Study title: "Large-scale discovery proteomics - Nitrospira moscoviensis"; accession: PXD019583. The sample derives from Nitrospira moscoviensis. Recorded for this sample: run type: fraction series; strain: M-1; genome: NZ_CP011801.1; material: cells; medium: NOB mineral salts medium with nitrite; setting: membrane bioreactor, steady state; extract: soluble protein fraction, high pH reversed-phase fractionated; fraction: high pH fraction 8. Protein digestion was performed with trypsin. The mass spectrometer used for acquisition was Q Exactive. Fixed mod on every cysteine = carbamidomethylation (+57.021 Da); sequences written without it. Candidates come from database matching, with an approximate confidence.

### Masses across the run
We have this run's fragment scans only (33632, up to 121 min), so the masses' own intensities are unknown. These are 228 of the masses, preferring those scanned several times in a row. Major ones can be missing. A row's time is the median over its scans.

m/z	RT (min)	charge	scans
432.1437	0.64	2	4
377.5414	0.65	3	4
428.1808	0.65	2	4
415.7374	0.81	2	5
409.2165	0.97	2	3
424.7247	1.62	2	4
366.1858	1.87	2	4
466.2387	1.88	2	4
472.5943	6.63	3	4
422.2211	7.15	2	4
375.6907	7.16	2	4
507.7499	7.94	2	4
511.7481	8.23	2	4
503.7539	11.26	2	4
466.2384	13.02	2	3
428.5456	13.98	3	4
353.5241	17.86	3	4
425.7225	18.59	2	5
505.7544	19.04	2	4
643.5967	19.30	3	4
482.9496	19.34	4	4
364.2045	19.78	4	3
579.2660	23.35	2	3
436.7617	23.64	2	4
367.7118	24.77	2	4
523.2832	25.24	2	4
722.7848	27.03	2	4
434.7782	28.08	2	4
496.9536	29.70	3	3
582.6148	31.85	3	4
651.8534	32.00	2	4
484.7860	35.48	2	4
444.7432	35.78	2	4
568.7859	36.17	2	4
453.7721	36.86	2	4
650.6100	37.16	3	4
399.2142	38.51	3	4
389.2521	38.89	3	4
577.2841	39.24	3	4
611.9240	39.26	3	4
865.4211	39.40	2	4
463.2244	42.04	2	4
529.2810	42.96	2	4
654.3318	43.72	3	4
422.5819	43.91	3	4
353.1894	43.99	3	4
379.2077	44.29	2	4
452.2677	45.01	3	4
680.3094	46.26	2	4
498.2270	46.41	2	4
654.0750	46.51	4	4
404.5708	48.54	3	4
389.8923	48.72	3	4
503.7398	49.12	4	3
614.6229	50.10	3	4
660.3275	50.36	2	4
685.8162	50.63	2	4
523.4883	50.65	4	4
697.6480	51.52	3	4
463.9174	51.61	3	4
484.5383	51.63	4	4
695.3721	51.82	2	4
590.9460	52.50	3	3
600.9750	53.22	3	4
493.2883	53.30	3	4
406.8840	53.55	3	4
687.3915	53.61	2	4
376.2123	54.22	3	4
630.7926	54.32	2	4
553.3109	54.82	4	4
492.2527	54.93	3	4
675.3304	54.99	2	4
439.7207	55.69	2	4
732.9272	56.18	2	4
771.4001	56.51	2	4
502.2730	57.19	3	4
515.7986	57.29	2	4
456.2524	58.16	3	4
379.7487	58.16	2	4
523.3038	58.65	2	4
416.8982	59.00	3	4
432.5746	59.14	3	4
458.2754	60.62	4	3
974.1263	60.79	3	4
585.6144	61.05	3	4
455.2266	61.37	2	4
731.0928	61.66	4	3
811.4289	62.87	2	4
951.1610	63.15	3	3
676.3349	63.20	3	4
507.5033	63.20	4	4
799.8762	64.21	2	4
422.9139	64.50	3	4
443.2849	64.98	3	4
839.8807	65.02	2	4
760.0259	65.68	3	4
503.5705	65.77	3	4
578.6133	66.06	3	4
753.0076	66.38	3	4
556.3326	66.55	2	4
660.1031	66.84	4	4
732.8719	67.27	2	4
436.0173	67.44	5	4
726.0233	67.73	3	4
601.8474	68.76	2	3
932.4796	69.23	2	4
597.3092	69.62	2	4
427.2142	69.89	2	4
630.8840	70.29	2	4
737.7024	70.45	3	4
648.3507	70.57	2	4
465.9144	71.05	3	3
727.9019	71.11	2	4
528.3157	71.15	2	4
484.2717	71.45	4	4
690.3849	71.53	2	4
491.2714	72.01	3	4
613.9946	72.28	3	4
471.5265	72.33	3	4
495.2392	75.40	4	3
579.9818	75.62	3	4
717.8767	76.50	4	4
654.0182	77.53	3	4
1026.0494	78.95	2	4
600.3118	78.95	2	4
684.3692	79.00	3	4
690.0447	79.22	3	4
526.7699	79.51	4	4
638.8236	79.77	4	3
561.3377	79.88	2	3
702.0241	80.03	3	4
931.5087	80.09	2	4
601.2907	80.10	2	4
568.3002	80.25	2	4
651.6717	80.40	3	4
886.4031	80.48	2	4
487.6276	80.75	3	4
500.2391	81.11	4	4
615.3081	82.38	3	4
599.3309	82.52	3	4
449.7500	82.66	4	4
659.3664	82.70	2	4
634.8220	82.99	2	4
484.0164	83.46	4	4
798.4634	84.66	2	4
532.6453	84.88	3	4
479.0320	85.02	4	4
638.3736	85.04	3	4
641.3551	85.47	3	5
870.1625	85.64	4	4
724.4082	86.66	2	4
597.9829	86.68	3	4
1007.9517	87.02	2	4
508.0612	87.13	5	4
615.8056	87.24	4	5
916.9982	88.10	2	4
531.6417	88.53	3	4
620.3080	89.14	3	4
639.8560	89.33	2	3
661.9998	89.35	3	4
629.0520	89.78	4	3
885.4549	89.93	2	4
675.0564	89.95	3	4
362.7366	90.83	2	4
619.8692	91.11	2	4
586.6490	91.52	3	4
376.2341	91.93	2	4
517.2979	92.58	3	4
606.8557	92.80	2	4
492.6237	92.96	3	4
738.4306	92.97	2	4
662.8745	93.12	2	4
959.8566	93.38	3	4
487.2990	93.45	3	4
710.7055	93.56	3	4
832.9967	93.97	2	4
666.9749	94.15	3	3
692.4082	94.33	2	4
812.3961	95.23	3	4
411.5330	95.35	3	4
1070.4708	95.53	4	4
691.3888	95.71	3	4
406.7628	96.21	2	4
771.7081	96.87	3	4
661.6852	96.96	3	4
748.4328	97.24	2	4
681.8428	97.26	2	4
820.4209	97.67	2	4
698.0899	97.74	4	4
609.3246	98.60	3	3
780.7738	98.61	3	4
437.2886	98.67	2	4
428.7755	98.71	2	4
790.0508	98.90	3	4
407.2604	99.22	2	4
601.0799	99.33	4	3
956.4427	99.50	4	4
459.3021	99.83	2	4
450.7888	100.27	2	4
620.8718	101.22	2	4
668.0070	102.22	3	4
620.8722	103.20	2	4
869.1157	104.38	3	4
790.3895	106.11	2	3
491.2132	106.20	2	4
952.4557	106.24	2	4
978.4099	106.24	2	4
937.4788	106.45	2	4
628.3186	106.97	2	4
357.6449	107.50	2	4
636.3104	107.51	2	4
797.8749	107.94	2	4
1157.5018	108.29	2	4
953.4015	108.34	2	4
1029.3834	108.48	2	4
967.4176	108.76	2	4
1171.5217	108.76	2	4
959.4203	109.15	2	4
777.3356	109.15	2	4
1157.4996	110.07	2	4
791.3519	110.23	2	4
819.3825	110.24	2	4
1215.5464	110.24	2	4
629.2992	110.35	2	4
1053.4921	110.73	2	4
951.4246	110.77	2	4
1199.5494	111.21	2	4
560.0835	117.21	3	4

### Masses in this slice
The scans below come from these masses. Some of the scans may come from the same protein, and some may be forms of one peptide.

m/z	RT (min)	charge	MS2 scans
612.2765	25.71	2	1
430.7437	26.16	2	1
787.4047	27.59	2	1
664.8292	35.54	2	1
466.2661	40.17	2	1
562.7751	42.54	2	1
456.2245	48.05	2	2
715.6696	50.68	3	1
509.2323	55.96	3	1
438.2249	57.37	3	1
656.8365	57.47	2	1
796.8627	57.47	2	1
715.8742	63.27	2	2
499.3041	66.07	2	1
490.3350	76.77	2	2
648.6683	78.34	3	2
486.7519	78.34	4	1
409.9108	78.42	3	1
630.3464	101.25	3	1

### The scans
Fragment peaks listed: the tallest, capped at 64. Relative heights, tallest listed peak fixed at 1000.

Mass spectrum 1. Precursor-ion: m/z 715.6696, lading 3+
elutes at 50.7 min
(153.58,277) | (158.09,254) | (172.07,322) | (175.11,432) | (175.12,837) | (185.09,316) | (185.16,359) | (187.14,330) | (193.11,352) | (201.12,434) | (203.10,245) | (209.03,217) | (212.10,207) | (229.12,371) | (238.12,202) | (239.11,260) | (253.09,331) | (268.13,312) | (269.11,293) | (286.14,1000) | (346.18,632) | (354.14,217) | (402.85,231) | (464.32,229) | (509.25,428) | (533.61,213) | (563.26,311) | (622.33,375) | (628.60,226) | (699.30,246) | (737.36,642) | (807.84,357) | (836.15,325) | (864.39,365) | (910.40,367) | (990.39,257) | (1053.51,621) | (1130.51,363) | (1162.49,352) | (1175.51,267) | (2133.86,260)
Putative peptide: TTTILVTHDHDEAFAMADR isolated at M+1
Confidence: probable, 90%
From: Spermidine/putrescine import ATP-binding protein PotA (potA, A0A0K2G9S3)
What each peak is: y1-NH3 158.09 | a2 175.11 | y1 175.12 | b2-H2O 185.09 | b2 203.10 | b3-H2O 286.14 | int THD 354.14 | y5 563.26 | y14²⁺ 807.84 | y15²⁺ 864.39 | y8 910.40 | y10 1162.49

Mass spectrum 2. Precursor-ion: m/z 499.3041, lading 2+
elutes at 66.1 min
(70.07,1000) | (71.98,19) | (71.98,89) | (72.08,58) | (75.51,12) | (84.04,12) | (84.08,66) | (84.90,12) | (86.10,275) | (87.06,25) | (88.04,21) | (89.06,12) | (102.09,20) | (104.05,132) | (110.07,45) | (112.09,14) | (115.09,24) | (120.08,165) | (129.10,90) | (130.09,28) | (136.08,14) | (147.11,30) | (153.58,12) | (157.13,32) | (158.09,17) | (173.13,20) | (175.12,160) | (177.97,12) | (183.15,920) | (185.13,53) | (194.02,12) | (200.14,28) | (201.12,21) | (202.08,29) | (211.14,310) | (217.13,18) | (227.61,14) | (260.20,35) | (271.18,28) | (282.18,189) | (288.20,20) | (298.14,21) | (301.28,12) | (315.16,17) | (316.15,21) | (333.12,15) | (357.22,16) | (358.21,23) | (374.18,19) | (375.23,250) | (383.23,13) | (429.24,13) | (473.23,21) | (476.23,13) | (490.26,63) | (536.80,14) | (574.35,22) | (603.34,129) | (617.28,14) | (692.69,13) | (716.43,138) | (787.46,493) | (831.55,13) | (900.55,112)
Putative peptide: PIALLDSLR
Confidence: confident, 99%
From: Phosphoribosylformylglycinamidine synthase subunit PurL (purL, A0A0K2G9U4)
What each peak is: Imm-P 70.07 | Imm-L/I 86.10 | Imm-D 88.04 | Imm-R-NH3 112.09 | int IA-CO 157.13 | y1-NH3 158.09 | int SL-CO 173.13 | y1 175.12 | a2 183.15 | int IA 185.13 | int SL 201.12 | b2 211.14 | y2-NH3 271.18 | b3 282.18 | y2 288.20 | int LDS-H2O 298.14 | int LDS 316.15 | y3-H2O 357.22 | y3-NH3 358.21 | y3 375.23 | int LLDS 429.24 | y4-NH3 473.23 | y4 490.26 | y5 603.34 | y6 716.43 | y7 787.46 | y8 900.55

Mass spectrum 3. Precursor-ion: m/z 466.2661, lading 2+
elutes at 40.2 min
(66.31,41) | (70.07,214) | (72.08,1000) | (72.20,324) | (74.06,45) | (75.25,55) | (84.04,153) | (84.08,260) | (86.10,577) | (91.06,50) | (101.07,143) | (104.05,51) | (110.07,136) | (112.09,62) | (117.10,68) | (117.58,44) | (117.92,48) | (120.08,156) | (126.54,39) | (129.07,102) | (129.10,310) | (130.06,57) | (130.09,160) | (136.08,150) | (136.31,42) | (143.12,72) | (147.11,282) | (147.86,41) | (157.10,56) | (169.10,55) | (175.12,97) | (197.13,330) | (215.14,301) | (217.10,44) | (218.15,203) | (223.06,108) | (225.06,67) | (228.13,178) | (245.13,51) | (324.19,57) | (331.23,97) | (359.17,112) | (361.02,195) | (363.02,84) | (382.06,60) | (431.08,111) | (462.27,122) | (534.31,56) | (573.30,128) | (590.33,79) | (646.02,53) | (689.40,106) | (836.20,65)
Putative peptide: EIVQMLAK
Confidence: confident, 99%
From: Long-chain fatty acid-CoA ligase (fadD, A0A0K2GFN8)
What each peak is: Imm-V 72.08 | Imm-E-H2O 84.04 | Imm-K-NH3 84.08 | Imm-L/I 86.10 | Imm-Q 101.07 | Imm-M 104.05 | y1-H2O 129.10 | y1-NH3 130.09 | y1 147.11 | a2 215.14 | y2 218.15 | int VQ 228.13 | int ML 245.13 | b3-H2O 324.19 | y3 331.23 | int VQM 359.17 | y4 462.27 | y5-NH3 573.30 | y5 590.33 | y6 689.40

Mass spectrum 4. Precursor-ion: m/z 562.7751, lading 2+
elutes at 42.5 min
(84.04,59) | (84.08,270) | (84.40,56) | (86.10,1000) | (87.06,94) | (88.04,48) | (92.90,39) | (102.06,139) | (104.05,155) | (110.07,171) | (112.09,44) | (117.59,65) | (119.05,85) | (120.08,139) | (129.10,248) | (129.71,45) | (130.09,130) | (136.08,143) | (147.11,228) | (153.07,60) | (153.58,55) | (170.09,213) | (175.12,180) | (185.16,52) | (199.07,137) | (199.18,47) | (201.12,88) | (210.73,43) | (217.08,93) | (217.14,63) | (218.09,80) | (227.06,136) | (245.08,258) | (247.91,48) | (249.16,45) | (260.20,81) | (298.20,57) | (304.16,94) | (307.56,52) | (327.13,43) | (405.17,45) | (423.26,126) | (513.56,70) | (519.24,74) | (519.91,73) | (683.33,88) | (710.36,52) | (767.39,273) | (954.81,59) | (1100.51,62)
Putative peptide: EDLGGTEYLK
Confidence: confident, 99%
From: Phosphoribosylformylglycinamidine synthase subunit PurL (purL, A0A0K2G9U4)
What each peak is: Imm-E-H2O 84.04 | Imm-K-NH3 84.08 | Imm-L/I 86.10 | Imm-D 88.04 | a1 102.06 | y1-H2O 129.10 | y1-NH3 130.09 | Imm-Y 136.08 | y1 147.11 | a2 217.08 | b2-H2O 227.06 | b2 245.08 | y2 260.20 | y3 423.26 | y6 710.36 | y7 767.39

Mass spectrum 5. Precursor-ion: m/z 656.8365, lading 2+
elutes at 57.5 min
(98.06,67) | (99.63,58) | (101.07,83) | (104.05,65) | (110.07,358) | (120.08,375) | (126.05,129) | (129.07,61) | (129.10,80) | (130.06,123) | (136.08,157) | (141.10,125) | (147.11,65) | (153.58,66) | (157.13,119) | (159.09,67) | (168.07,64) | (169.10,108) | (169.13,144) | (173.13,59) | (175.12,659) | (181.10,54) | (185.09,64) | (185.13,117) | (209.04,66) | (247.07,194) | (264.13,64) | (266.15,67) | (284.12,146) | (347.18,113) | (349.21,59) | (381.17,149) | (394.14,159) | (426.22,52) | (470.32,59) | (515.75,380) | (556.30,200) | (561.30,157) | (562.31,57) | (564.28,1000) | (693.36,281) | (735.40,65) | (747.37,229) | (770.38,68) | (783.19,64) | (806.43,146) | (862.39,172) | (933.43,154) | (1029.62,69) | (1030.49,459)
Putative peptide: IAPPADWTAVDR isolated at M+1
Confidence: probable, 90%
Alternatives: MDFLLHHMLR - unlikely, 5%
What each peak is for the leading candidate: int AP-CO 141.10 | a2 157.13 | Imm-W 159.09 | int AP 169.10 | y1 175.12 | b2 185.13 | int APP 266.15 | int PAD 284.12 | int PPAD 381.17 | y9²⁺ 515.75 | y5 561.30 | y10²⁺ 564.28 | y6 747.37 | y8 933.43 | y9 1030.49

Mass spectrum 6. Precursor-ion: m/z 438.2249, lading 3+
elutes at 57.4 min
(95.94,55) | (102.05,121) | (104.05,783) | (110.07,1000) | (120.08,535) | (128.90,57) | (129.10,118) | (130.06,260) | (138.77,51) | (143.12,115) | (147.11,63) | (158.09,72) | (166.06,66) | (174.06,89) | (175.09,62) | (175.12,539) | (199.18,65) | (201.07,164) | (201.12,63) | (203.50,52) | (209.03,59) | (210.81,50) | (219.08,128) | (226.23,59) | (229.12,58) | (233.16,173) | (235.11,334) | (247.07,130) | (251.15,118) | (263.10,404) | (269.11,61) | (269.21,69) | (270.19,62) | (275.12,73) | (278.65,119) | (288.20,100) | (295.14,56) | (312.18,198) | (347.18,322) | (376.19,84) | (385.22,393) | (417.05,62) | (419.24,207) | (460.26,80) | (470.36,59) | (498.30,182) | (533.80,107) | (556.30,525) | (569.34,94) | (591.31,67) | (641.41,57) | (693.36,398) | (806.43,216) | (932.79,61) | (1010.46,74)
Putative peptide: MDFLLHHMLR
Confidence: confident, 99%
From: Long-chain fatty acid-CoA ligase (fadD, A0A0K2GFN8)
What each peak is: Imm-M 104.05 | Imm-H 110.07 | Imm-F 120.08 | y1-NH3 158.09 | y1 175.12 | a2 219.08 | int DF-CO 235.11 | b2 247.07 | int LH 251.15 | int DF 263.10 | int HM 269.11 | y2-H2O 270.19 | int HH 275.12 | y4²⁺ 278.65 | y2 288.20 | y5²⁺ 347.18 | int DFL 376.19 | y3 419.24 | y7²⁺ 460.26 | y8²⁺ 533.80 | y4 556.30 | y9²⁺ 591.31 | y5 693.36 | y6 806.43

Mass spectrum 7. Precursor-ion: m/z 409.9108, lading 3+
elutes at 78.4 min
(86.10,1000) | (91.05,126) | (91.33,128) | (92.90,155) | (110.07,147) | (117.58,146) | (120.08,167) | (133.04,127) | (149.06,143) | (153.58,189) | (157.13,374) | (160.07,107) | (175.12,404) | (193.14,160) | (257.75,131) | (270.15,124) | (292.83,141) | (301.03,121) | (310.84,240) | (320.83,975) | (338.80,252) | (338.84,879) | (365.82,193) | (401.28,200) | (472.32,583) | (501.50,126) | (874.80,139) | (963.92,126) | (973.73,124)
Putative peptide: ALQACVLALIR
Confidence: probable, 90%
From: Phosphoribosylformylglycinamidine synthase subunit PurL (purL, A0A0K2G9U4)
What each peak is: Imm-L/I 86.10 | Imm-C(cam) 133.04 | a2 157.13 | y1 175.12 | y3 401.28 | y4 472.32

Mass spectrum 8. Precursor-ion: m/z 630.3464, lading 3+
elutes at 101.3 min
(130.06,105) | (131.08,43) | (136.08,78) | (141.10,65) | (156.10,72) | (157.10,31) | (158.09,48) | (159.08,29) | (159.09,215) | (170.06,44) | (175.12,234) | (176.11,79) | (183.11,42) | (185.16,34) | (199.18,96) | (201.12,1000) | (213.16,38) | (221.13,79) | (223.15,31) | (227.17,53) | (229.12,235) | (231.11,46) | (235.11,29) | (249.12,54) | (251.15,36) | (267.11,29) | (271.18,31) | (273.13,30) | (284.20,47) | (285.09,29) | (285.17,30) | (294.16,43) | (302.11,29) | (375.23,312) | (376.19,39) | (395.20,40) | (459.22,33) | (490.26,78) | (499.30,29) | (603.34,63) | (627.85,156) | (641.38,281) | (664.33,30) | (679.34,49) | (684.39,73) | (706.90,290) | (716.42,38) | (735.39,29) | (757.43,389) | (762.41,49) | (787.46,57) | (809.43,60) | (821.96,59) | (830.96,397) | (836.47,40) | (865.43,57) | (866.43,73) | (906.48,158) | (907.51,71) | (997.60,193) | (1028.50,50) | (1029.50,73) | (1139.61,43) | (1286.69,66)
Against scan 2, this peptide measures about 891.42 Da heavier. Recurring here: that scan's y1, y3, y4, y5, y6 and y7.
Putative peptide: DIFTMGARPIALLDSLR
Confidence: confident, 99%
From: Phosphoribosylformylglycinamidine synthase subunit PurL (purL, A0A0K2G9U4)
What each peak is: y1-NH3 158.09 | y1 175.12 | int LL-CO 199.18 | a2 201.12 | int FT-CO 221.13 | int LL 227.17 | b2 229.12 | int FT-H2O 231.11 | int FT 249.12 | y2-NH3 271.18 | int GAR 285.17 | y3 375.23 | b3 376.19 | b4-H2O 459.22 | y4 490.26 | y9²⁺ 499.30 | y5 603.34 | y12²⁺ 641.38 | y13²⁺ 706.90 | y6 716.42 | y14²⁺ 757.43 | y7 787.46 | y15-H2O²⁺ 821.96 | y15²⁺ 830.96 | y9 997.60 | b12 1286.69

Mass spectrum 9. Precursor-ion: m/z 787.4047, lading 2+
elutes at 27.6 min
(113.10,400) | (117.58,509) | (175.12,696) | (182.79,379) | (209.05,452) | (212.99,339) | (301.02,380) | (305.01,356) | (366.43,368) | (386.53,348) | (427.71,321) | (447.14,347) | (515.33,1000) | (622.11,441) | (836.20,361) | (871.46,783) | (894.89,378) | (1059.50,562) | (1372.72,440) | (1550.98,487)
Putative peptide: TNTMVRPGSDAAVVR
Confidence: possible, 60%
Alternatives: something else - possible, 40%
From: Phosphoribosylformylglycinamidine synthase subunit PurL (purL, A0A0K2G9U4), if the peptide is right
What each peak is: y1 175.12 | y5 515.33 | y9 871.46 | b10 1059.50

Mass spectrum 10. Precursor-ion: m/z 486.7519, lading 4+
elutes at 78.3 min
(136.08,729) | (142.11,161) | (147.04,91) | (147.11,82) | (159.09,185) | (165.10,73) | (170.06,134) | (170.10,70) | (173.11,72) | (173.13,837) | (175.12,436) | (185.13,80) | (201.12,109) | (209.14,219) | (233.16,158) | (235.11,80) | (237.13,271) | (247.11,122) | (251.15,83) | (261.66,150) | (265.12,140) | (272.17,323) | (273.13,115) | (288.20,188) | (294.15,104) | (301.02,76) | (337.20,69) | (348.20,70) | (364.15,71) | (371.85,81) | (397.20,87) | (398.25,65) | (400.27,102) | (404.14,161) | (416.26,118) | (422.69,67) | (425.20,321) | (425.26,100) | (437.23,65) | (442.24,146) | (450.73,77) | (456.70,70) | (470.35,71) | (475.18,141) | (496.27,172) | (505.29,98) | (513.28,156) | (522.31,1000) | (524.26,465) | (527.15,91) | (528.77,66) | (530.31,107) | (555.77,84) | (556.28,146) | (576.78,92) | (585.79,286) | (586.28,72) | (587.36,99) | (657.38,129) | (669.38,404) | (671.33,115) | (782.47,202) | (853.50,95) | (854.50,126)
Putative peptide: HVGMVFQEYALFPHLR
Confidence: confident, 99%
From: Spermidine/putrescine import ATP-binding protein PotA (potA, A0A0K2G9S3)
What each peak is: Imm-Y 136.08 | y1 175.12 | int AL 185.13 | a2 209.14 | int YA 235.11 | b2 237.13 | int HL 251.15 | y4²⁺ 261.66 | y2 288.20 | b3 294.15 | int PHL 348.20 | int EYA 364.15 | b4 425.20 | y3 425.26 | a5 496.27 | y4-NH3 505.29 | y4 522.31 | b5 524.26 | y5 669.38 | b6 671.33 | y6 782.47 | y7 853.50

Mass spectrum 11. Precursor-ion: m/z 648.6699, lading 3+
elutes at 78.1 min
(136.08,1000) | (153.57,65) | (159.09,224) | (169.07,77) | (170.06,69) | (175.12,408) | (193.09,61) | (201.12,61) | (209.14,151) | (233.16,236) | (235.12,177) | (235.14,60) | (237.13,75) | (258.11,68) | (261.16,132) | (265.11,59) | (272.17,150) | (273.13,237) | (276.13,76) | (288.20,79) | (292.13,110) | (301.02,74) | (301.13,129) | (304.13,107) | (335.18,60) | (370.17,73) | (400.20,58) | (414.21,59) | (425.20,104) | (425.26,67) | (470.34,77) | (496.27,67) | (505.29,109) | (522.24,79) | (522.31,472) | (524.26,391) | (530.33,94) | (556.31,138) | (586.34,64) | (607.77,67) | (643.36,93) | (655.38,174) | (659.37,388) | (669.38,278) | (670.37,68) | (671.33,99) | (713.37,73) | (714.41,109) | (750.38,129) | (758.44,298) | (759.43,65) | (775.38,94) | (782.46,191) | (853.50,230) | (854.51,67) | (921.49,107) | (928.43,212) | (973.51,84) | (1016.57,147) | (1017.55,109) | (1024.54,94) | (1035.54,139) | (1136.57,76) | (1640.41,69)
Same neutral mass as scan 10, in a different charge state and at about the same time. The peaks in common include scan 10's b6, y1, y2, y3, y4, y5, y6 and y7.
Putative peptide: HVGMVFQEYALFPHLR
Confidence: confident, 99%
From: Spermidine/putrescine import ATP-binding protein PotA (potA, A0A0K2G9S3)
What each peak is: Imm-Y 136.08 | y1 175.12 | a2 209.14 | int LF-CO 233.16 | int PH 235.12 | b2 237.13 | int QE 258.11 | int LF 261.16 | int FQ 276.13 | y2 288.20 | b7²⁺ 400.20 | b4 425.20 | y3 425.26 | a5 496.27 | y4-NH3 505.29 | y4 522.31 | b5 524.26 | y5 669.38 | b6 671.33 | y6 782.46 | y7 853.50 | b8 928.43 | y8 1016.57
Likely co-fragmented peptide: KVVNDVPSANYVEELLR (3+, m/z 649.02): y4 530.33 | b5 556.31 | b6 655.38 | y5 659.37 | b10 1024.54 | y8 1035.54

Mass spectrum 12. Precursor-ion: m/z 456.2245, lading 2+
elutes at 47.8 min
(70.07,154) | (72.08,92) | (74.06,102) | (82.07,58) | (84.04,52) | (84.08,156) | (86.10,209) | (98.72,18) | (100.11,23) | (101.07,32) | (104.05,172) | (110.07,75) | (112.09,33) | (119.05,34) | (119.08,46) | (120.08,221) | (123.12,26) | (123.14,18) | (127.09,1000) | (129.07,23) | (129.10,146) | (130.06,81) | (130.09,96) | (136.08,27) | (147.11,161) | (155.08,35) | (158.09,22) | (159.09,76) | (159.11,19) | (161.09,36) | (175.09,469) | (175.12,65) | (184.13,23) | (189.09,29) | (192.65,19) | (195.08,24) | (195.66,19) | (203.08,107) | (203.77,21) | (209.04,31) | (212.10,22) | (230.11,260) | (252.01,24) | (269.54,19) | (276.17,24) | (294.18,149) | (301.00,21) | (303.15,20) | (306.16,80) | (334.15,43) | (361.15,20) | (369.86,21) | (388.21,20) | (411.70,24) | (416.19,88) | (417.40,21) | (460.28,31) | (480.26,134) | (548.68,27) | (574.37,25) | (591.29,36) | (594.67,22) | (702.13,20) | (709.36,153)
Putative peptide: AMTQWFK
Confidence: confident, 98%
From: Phosphoribosylformylglycinamidine synthase subunit PurL (purL, A0A0K2G9U4)
What each peak is: Imm-T 74.06 | Imm-Q-NH3 84.04 | Imm-K-NH3 84.08 | Imm-Q 101.07 | Imm-M 104.05 | Imm-F 120.08 | y1-H2O 129.10 | y1-NH3 130.09 | y1 147.11 | Imm-W 159.09 | a2 175.09 | b2 203.08 | y2-H2O 276.17 | y2 294.18 | y6-H2O²⁺ 411.70 | int TQW 416.19 | y3 480.26 | y4-NH3 591.29 | y5 709.36

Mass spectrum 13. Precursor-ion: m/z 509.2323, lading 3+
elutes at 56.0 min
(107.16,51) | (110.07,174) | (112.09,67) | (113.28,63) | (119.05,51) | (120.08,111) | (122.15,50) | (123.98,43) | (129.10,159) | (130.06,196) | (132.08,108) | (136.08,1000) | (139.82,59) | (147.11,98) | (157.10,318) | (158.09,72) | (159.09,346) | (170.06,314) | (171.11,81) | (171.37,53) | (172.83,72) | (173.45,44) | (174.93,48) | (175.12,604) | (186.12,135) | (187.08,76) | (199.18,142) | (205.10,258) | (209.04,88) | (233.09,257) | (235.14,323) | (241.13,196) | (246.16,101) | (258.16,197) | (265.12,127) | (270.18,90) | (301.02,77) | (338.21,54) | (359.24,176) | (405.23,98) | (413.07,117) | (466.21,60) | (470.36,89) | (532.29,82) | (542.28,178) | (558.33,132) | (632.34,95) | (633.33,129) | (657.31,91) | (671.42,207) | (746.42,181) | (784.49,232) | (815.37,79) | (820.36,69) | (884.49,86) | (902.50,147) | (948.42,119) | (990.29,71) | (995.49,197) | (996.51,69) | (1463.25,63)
Putative peptide: WVYEQYDHMVR
Confidence: confident, 99%
From: Phosphoribosylformylglycinamidine synthase subunit PurL (purL, A0A0K2G9U4)
What each peak is: Imm-H 110.07 | Imm-R-NH3 112.09 | Imm-Y 136.08 | y1-NH3 158.09 | Imm-W 159.09 | y1 175.12 | a2 258.16 | y3 405.23 | y7-NH3²⁺ 466.21 | y4 542.28 | y5 657.31 | y6 820.36 | y7 948.42

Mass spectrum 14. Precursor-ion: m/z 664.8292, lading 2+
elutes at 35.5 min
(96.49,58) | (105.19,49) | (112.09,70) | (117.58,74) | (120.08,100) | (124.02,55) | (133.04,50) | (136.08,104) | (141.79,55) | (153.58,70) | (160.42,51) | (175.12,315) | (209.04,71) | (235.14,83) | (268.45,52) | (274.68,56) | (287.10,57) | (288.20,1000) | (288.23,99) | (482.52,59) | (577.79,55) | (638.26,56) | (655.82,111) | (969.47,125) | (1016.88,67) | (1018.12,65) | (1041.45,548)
Putative peptide: M[Oxidation]DFLLHHMLR
Confidence: possible, 40%
Alternatives: MDFLLHHM[Oxidation]LR - unlikely, 15%; something else - possible, 45%
From: Long-chain fatty acid-CoA ligase (fadD, A0A0K2GFN8), if the peptide is right
What each peak is for the leading candidate: Imm-R-NH3 112.09 | Imm-F 120.08 | y1 175.12 | y2 288.20 | p-H2O²⁺ 655.82 | b8 1041.45

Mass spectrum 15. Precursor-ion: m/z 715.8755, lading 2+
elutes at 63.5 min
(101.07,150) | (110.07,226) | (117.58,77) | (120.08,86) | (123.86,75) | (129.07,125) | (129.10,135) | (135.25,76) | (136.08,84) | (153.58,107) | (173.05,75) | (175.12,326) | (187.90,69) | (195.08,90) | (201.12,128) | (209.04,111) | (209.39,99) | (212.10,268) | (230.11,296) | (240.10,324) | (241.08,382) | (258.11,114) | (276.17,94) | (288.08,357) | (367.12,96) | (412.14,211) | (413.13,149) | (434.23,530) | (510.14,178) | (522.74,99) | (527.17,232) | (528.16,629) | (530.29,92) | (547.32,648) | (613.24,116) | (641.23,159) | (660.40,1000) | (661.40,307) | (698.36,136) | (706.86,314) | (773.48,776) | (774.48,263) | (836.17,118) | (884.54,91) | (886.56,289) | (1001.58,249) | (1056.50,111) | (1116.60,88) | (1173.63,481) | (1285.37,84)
Putative peptide: QEGDDIILLGTTR
Confidence: confident, 99%
From: Phosphoribosylformylglycinamidine synthase subunit PurL (purL, A0A0K2G9U4)
What each peak is: a1 101.07 | int GD 173.05 | y1 175.12 | a2 230.11 | b2-H2O 240.10 | b2-NH3 241.08 | b2 258.11 | y2 276.17 | int GDD 288.08 | b4-H2O 412.14 | b4-NH3 413.13 | y4 434.23 | b5-H2O 527.17 | b5-NH3 528.16 | y5-NH3 530.29 | y5 547.32 | b6-NH3 641.23 | y6 660.40 | p-H2O²⁺ 706.86 | y7 773.48 | y8 886.56 | y9 1001.58 | y11 1173.63

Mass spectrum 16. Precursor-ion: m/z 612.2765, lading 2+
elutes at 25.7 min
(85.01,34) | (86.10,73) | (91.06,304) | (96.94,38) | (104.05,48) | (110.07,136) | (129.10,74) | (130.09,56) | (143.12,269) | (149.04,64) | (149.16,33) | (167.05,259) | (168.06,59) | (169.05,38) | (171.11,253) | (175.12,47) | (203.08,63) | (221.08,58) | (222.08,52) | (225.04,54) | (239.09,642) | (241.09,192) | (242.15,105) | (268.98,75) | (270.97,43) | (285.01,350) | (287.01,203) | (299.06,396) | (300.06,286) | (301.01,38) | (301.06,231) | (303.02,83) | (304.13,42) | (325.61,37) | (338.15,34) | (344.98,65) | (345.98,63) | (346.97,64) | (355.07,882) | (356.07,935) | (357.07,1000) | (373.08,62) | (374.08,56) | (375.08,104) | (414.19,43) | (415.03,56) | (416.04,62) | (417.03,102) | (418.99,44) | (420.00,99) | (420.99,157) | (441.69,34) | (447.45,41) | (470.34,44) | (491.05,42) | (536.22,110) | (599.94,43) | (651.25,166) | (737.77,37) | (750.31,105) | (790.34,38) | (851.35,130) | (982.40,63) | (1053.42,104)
Putative peptide: AVAMTVDCNSR
Confidence: probable, 90%
From: Phosphoribosylformylglycinamidine synthase subunit PurL (purL, A0A0K2G9U4)
What each peak is: Imm-M 104.05 | a2 143.12 | b2 171.11 | y1 175.12 | b3 242.15 | y4 536.22 | y5 651.25 | y6 750.31 | y7 851.35 | y8 982.40 | y9 1053.42

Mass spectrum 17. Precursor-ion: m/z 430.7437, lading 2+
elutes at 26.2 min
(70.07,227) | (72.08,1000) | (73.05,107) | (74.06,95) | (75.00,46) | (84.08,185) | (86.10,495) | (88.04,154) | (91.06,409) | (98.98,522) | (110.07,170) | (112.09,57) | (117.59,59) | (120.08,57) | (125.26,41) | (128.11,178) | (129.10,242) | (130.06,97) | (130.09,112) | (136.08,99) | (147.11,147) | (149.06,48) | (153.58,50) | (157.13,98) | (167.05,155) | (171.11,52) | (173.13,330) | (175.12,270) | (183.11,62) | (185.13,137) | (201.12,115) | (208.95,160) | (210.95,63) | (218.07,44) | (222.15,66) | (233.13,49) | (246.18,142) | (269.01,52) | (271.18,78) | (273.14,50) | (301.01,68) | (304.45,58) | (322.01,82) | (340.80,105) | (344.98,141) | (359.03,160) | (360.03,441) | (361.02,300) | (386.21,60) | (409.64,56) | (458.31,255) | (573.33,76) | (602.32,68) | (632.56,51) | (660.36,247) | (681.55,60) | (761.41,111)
Putative peptide: VTSDGLLR
Confidence: confident, 99%
From: Phosphoribosylformylglycinamidine synthase subunit PurL (purL, A0A0K2G9U4)
What each peak is: Imm-V 72.08 | Imm-T 74.06 | Imm-L/I 86.10 | Imm-D 88.04 | Imm-R-NH3 112.09 | a2 173.13 | y1 175.12 | b2-H2O 183.11 | b2 201.12 | y2-NH3 271.18 | y4 458.31 | y5 573.33 | y6 660.36 | y7 761.41

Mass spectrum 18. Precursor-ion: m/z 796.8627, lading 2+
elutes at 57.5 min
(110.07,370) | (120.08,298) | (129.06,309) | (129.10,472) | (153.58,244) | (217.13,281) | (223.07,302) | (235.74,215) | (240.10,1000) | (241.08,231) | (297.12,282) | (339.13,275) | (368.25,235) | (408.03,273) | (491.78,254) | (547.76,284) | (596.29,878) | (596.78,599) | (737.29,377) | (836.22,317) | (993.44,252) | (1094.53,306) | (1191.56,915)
Putative peptide: EQGSPPFLNMDTEK
Confidence: possible, 60%
Alternatives: something else - possible, 40%
From: Phosphoribosylformylglycinamidine synthase subunit PurL (purL, A0A0K2G9U4), if the peptide is right
What each peak is: Imm-F 120.08 | y1-H2O 129.10 | b2-H2O 240.10 | b2-NH3 241.08 | b3-H2O 297.12 | y9²⁺ 547.76 | y10²⁺ 596.29 | y9 1094.53 | y10 1191.56

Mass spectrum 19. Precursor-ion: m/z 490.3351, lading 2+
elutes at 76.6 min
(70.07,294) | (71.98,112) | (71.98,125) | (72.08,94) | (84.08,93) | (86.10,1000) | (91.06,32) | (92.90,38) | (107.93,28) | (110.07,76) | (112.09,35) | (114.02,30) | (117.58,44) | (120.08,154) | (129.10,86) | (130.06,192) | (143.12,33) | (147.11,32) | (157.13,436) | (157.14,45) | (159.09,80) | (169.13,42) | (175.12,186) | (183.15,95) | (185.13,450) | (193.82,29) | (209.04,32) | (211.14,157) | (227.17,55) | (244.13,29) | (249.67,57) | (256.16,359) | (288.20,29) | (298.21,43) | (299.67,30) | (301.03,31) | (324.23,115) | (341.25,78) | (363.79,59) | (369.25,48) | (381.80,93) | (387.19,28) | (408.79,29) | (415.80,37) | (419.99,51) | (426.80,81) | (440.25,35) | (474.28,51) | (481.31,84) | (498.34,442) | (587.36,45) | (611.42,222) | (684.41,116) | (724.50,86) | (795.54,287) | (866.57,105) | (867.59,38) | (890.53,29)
Putative peptide: LAALLPLLR
Confidence: confident, 99%
From: Long-chain fatty acid-CoA ligase (fadD, A0A0K2GFN8)
What each peak is: Imm-P 70.07 | Imm-L/I 86.10 | Imm-R-NH3 112.09 | a2 157.13 | y1 175.12 | int LP-CO 183.15 | b2 185.13 | int LP 211.14 | int LL 227.17 | y4²⁺ 249.67 | b3 256.16 | y2 288.20 | int ALL 298.21 | int LLP 324.23 | a4 341.25 | b4 369.25 | y4-NH3 481.31 | y4 498.34 | y5 611.42 | y6 724.50 | y7 795.54 | y8 866.57
Likely co-fragmented peptide: KDPVWSAPLLWR (3+, m/z 489.94): b2 244.13 | b4 440.25 | y3 474.28 | y4 587.36 | y5 684.41

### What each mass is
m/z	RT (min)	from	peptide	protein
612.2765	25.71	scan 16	AVAMTVDCNSR	purL
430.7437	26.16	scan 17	VTSDGLLR	purL
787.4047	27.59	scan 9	TNTMVRPGSDAAVVR (uncertain)	purL, if the peptide is right
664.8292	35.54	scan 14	M[Oxidation]DFLLHHMLR (only a guess)	fadD, if the peptide is right
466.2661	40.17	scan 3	EIVQMLAK	fadD
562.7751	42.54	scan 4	EDLGGTEYLK	purL
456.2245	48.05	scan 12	AMTQWFK	purL
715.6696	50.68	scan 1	TTTILVTHDHDEAFAMADR isolated at M+1	potA
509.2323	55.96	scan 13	WVYEQYDHMVR	purL
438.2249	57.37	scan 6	MDFLLHHMLR	fadD
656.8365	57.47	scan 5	IAPPADWTAVDR isolated at M+1	-
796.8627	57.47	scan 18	EQGSPPFLNMDTEK (uncertain)	purL, if the peptide is right
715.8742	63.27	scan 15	QEGDDIILLGTTR	purL
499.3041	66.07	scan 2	PIALLDSLR	purL
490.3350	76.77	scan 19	LAALLPLLR	fadD
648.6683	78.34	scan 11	HVGMVFQEYALFPHLR	potA
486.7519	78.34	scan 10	HVGMVFQEYALFPHLR	potA
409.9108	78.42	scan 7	ALQACVLALIR	purL
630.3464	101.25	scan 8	DIFTMGARPIALLDSLR	purL

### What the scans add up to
- Scans 1, 10 and 11: 2 peptides of Spermidine/putrescine import ATP-binding protein PotA (potA, A0A0K2G9S3). These scans cover residues 107-122 and 214-232 of its 374 residues.
- Scans 2, 4, 7, 8, 12, 13, 15, 16 and 17: 9 peptides of Phosphoribosylformylglycinamidine synthase subunit PurL (purL, A0A0K2G9U4). These scans cover residues 112-128, 341-348, 416-426, 448-458, 559-588 and 608-618 of its 743 residues. Scans 9 and 18 may belong here too.
- Scans 3, 6 and 19: 3 peptides of Long-chain fatty acid-CoA ligase (fadD, A0A0K2GFN8). These scans cover residues 1-10, 111-119 and 243-250 of its 525 residues. Scan 14 may belong here too.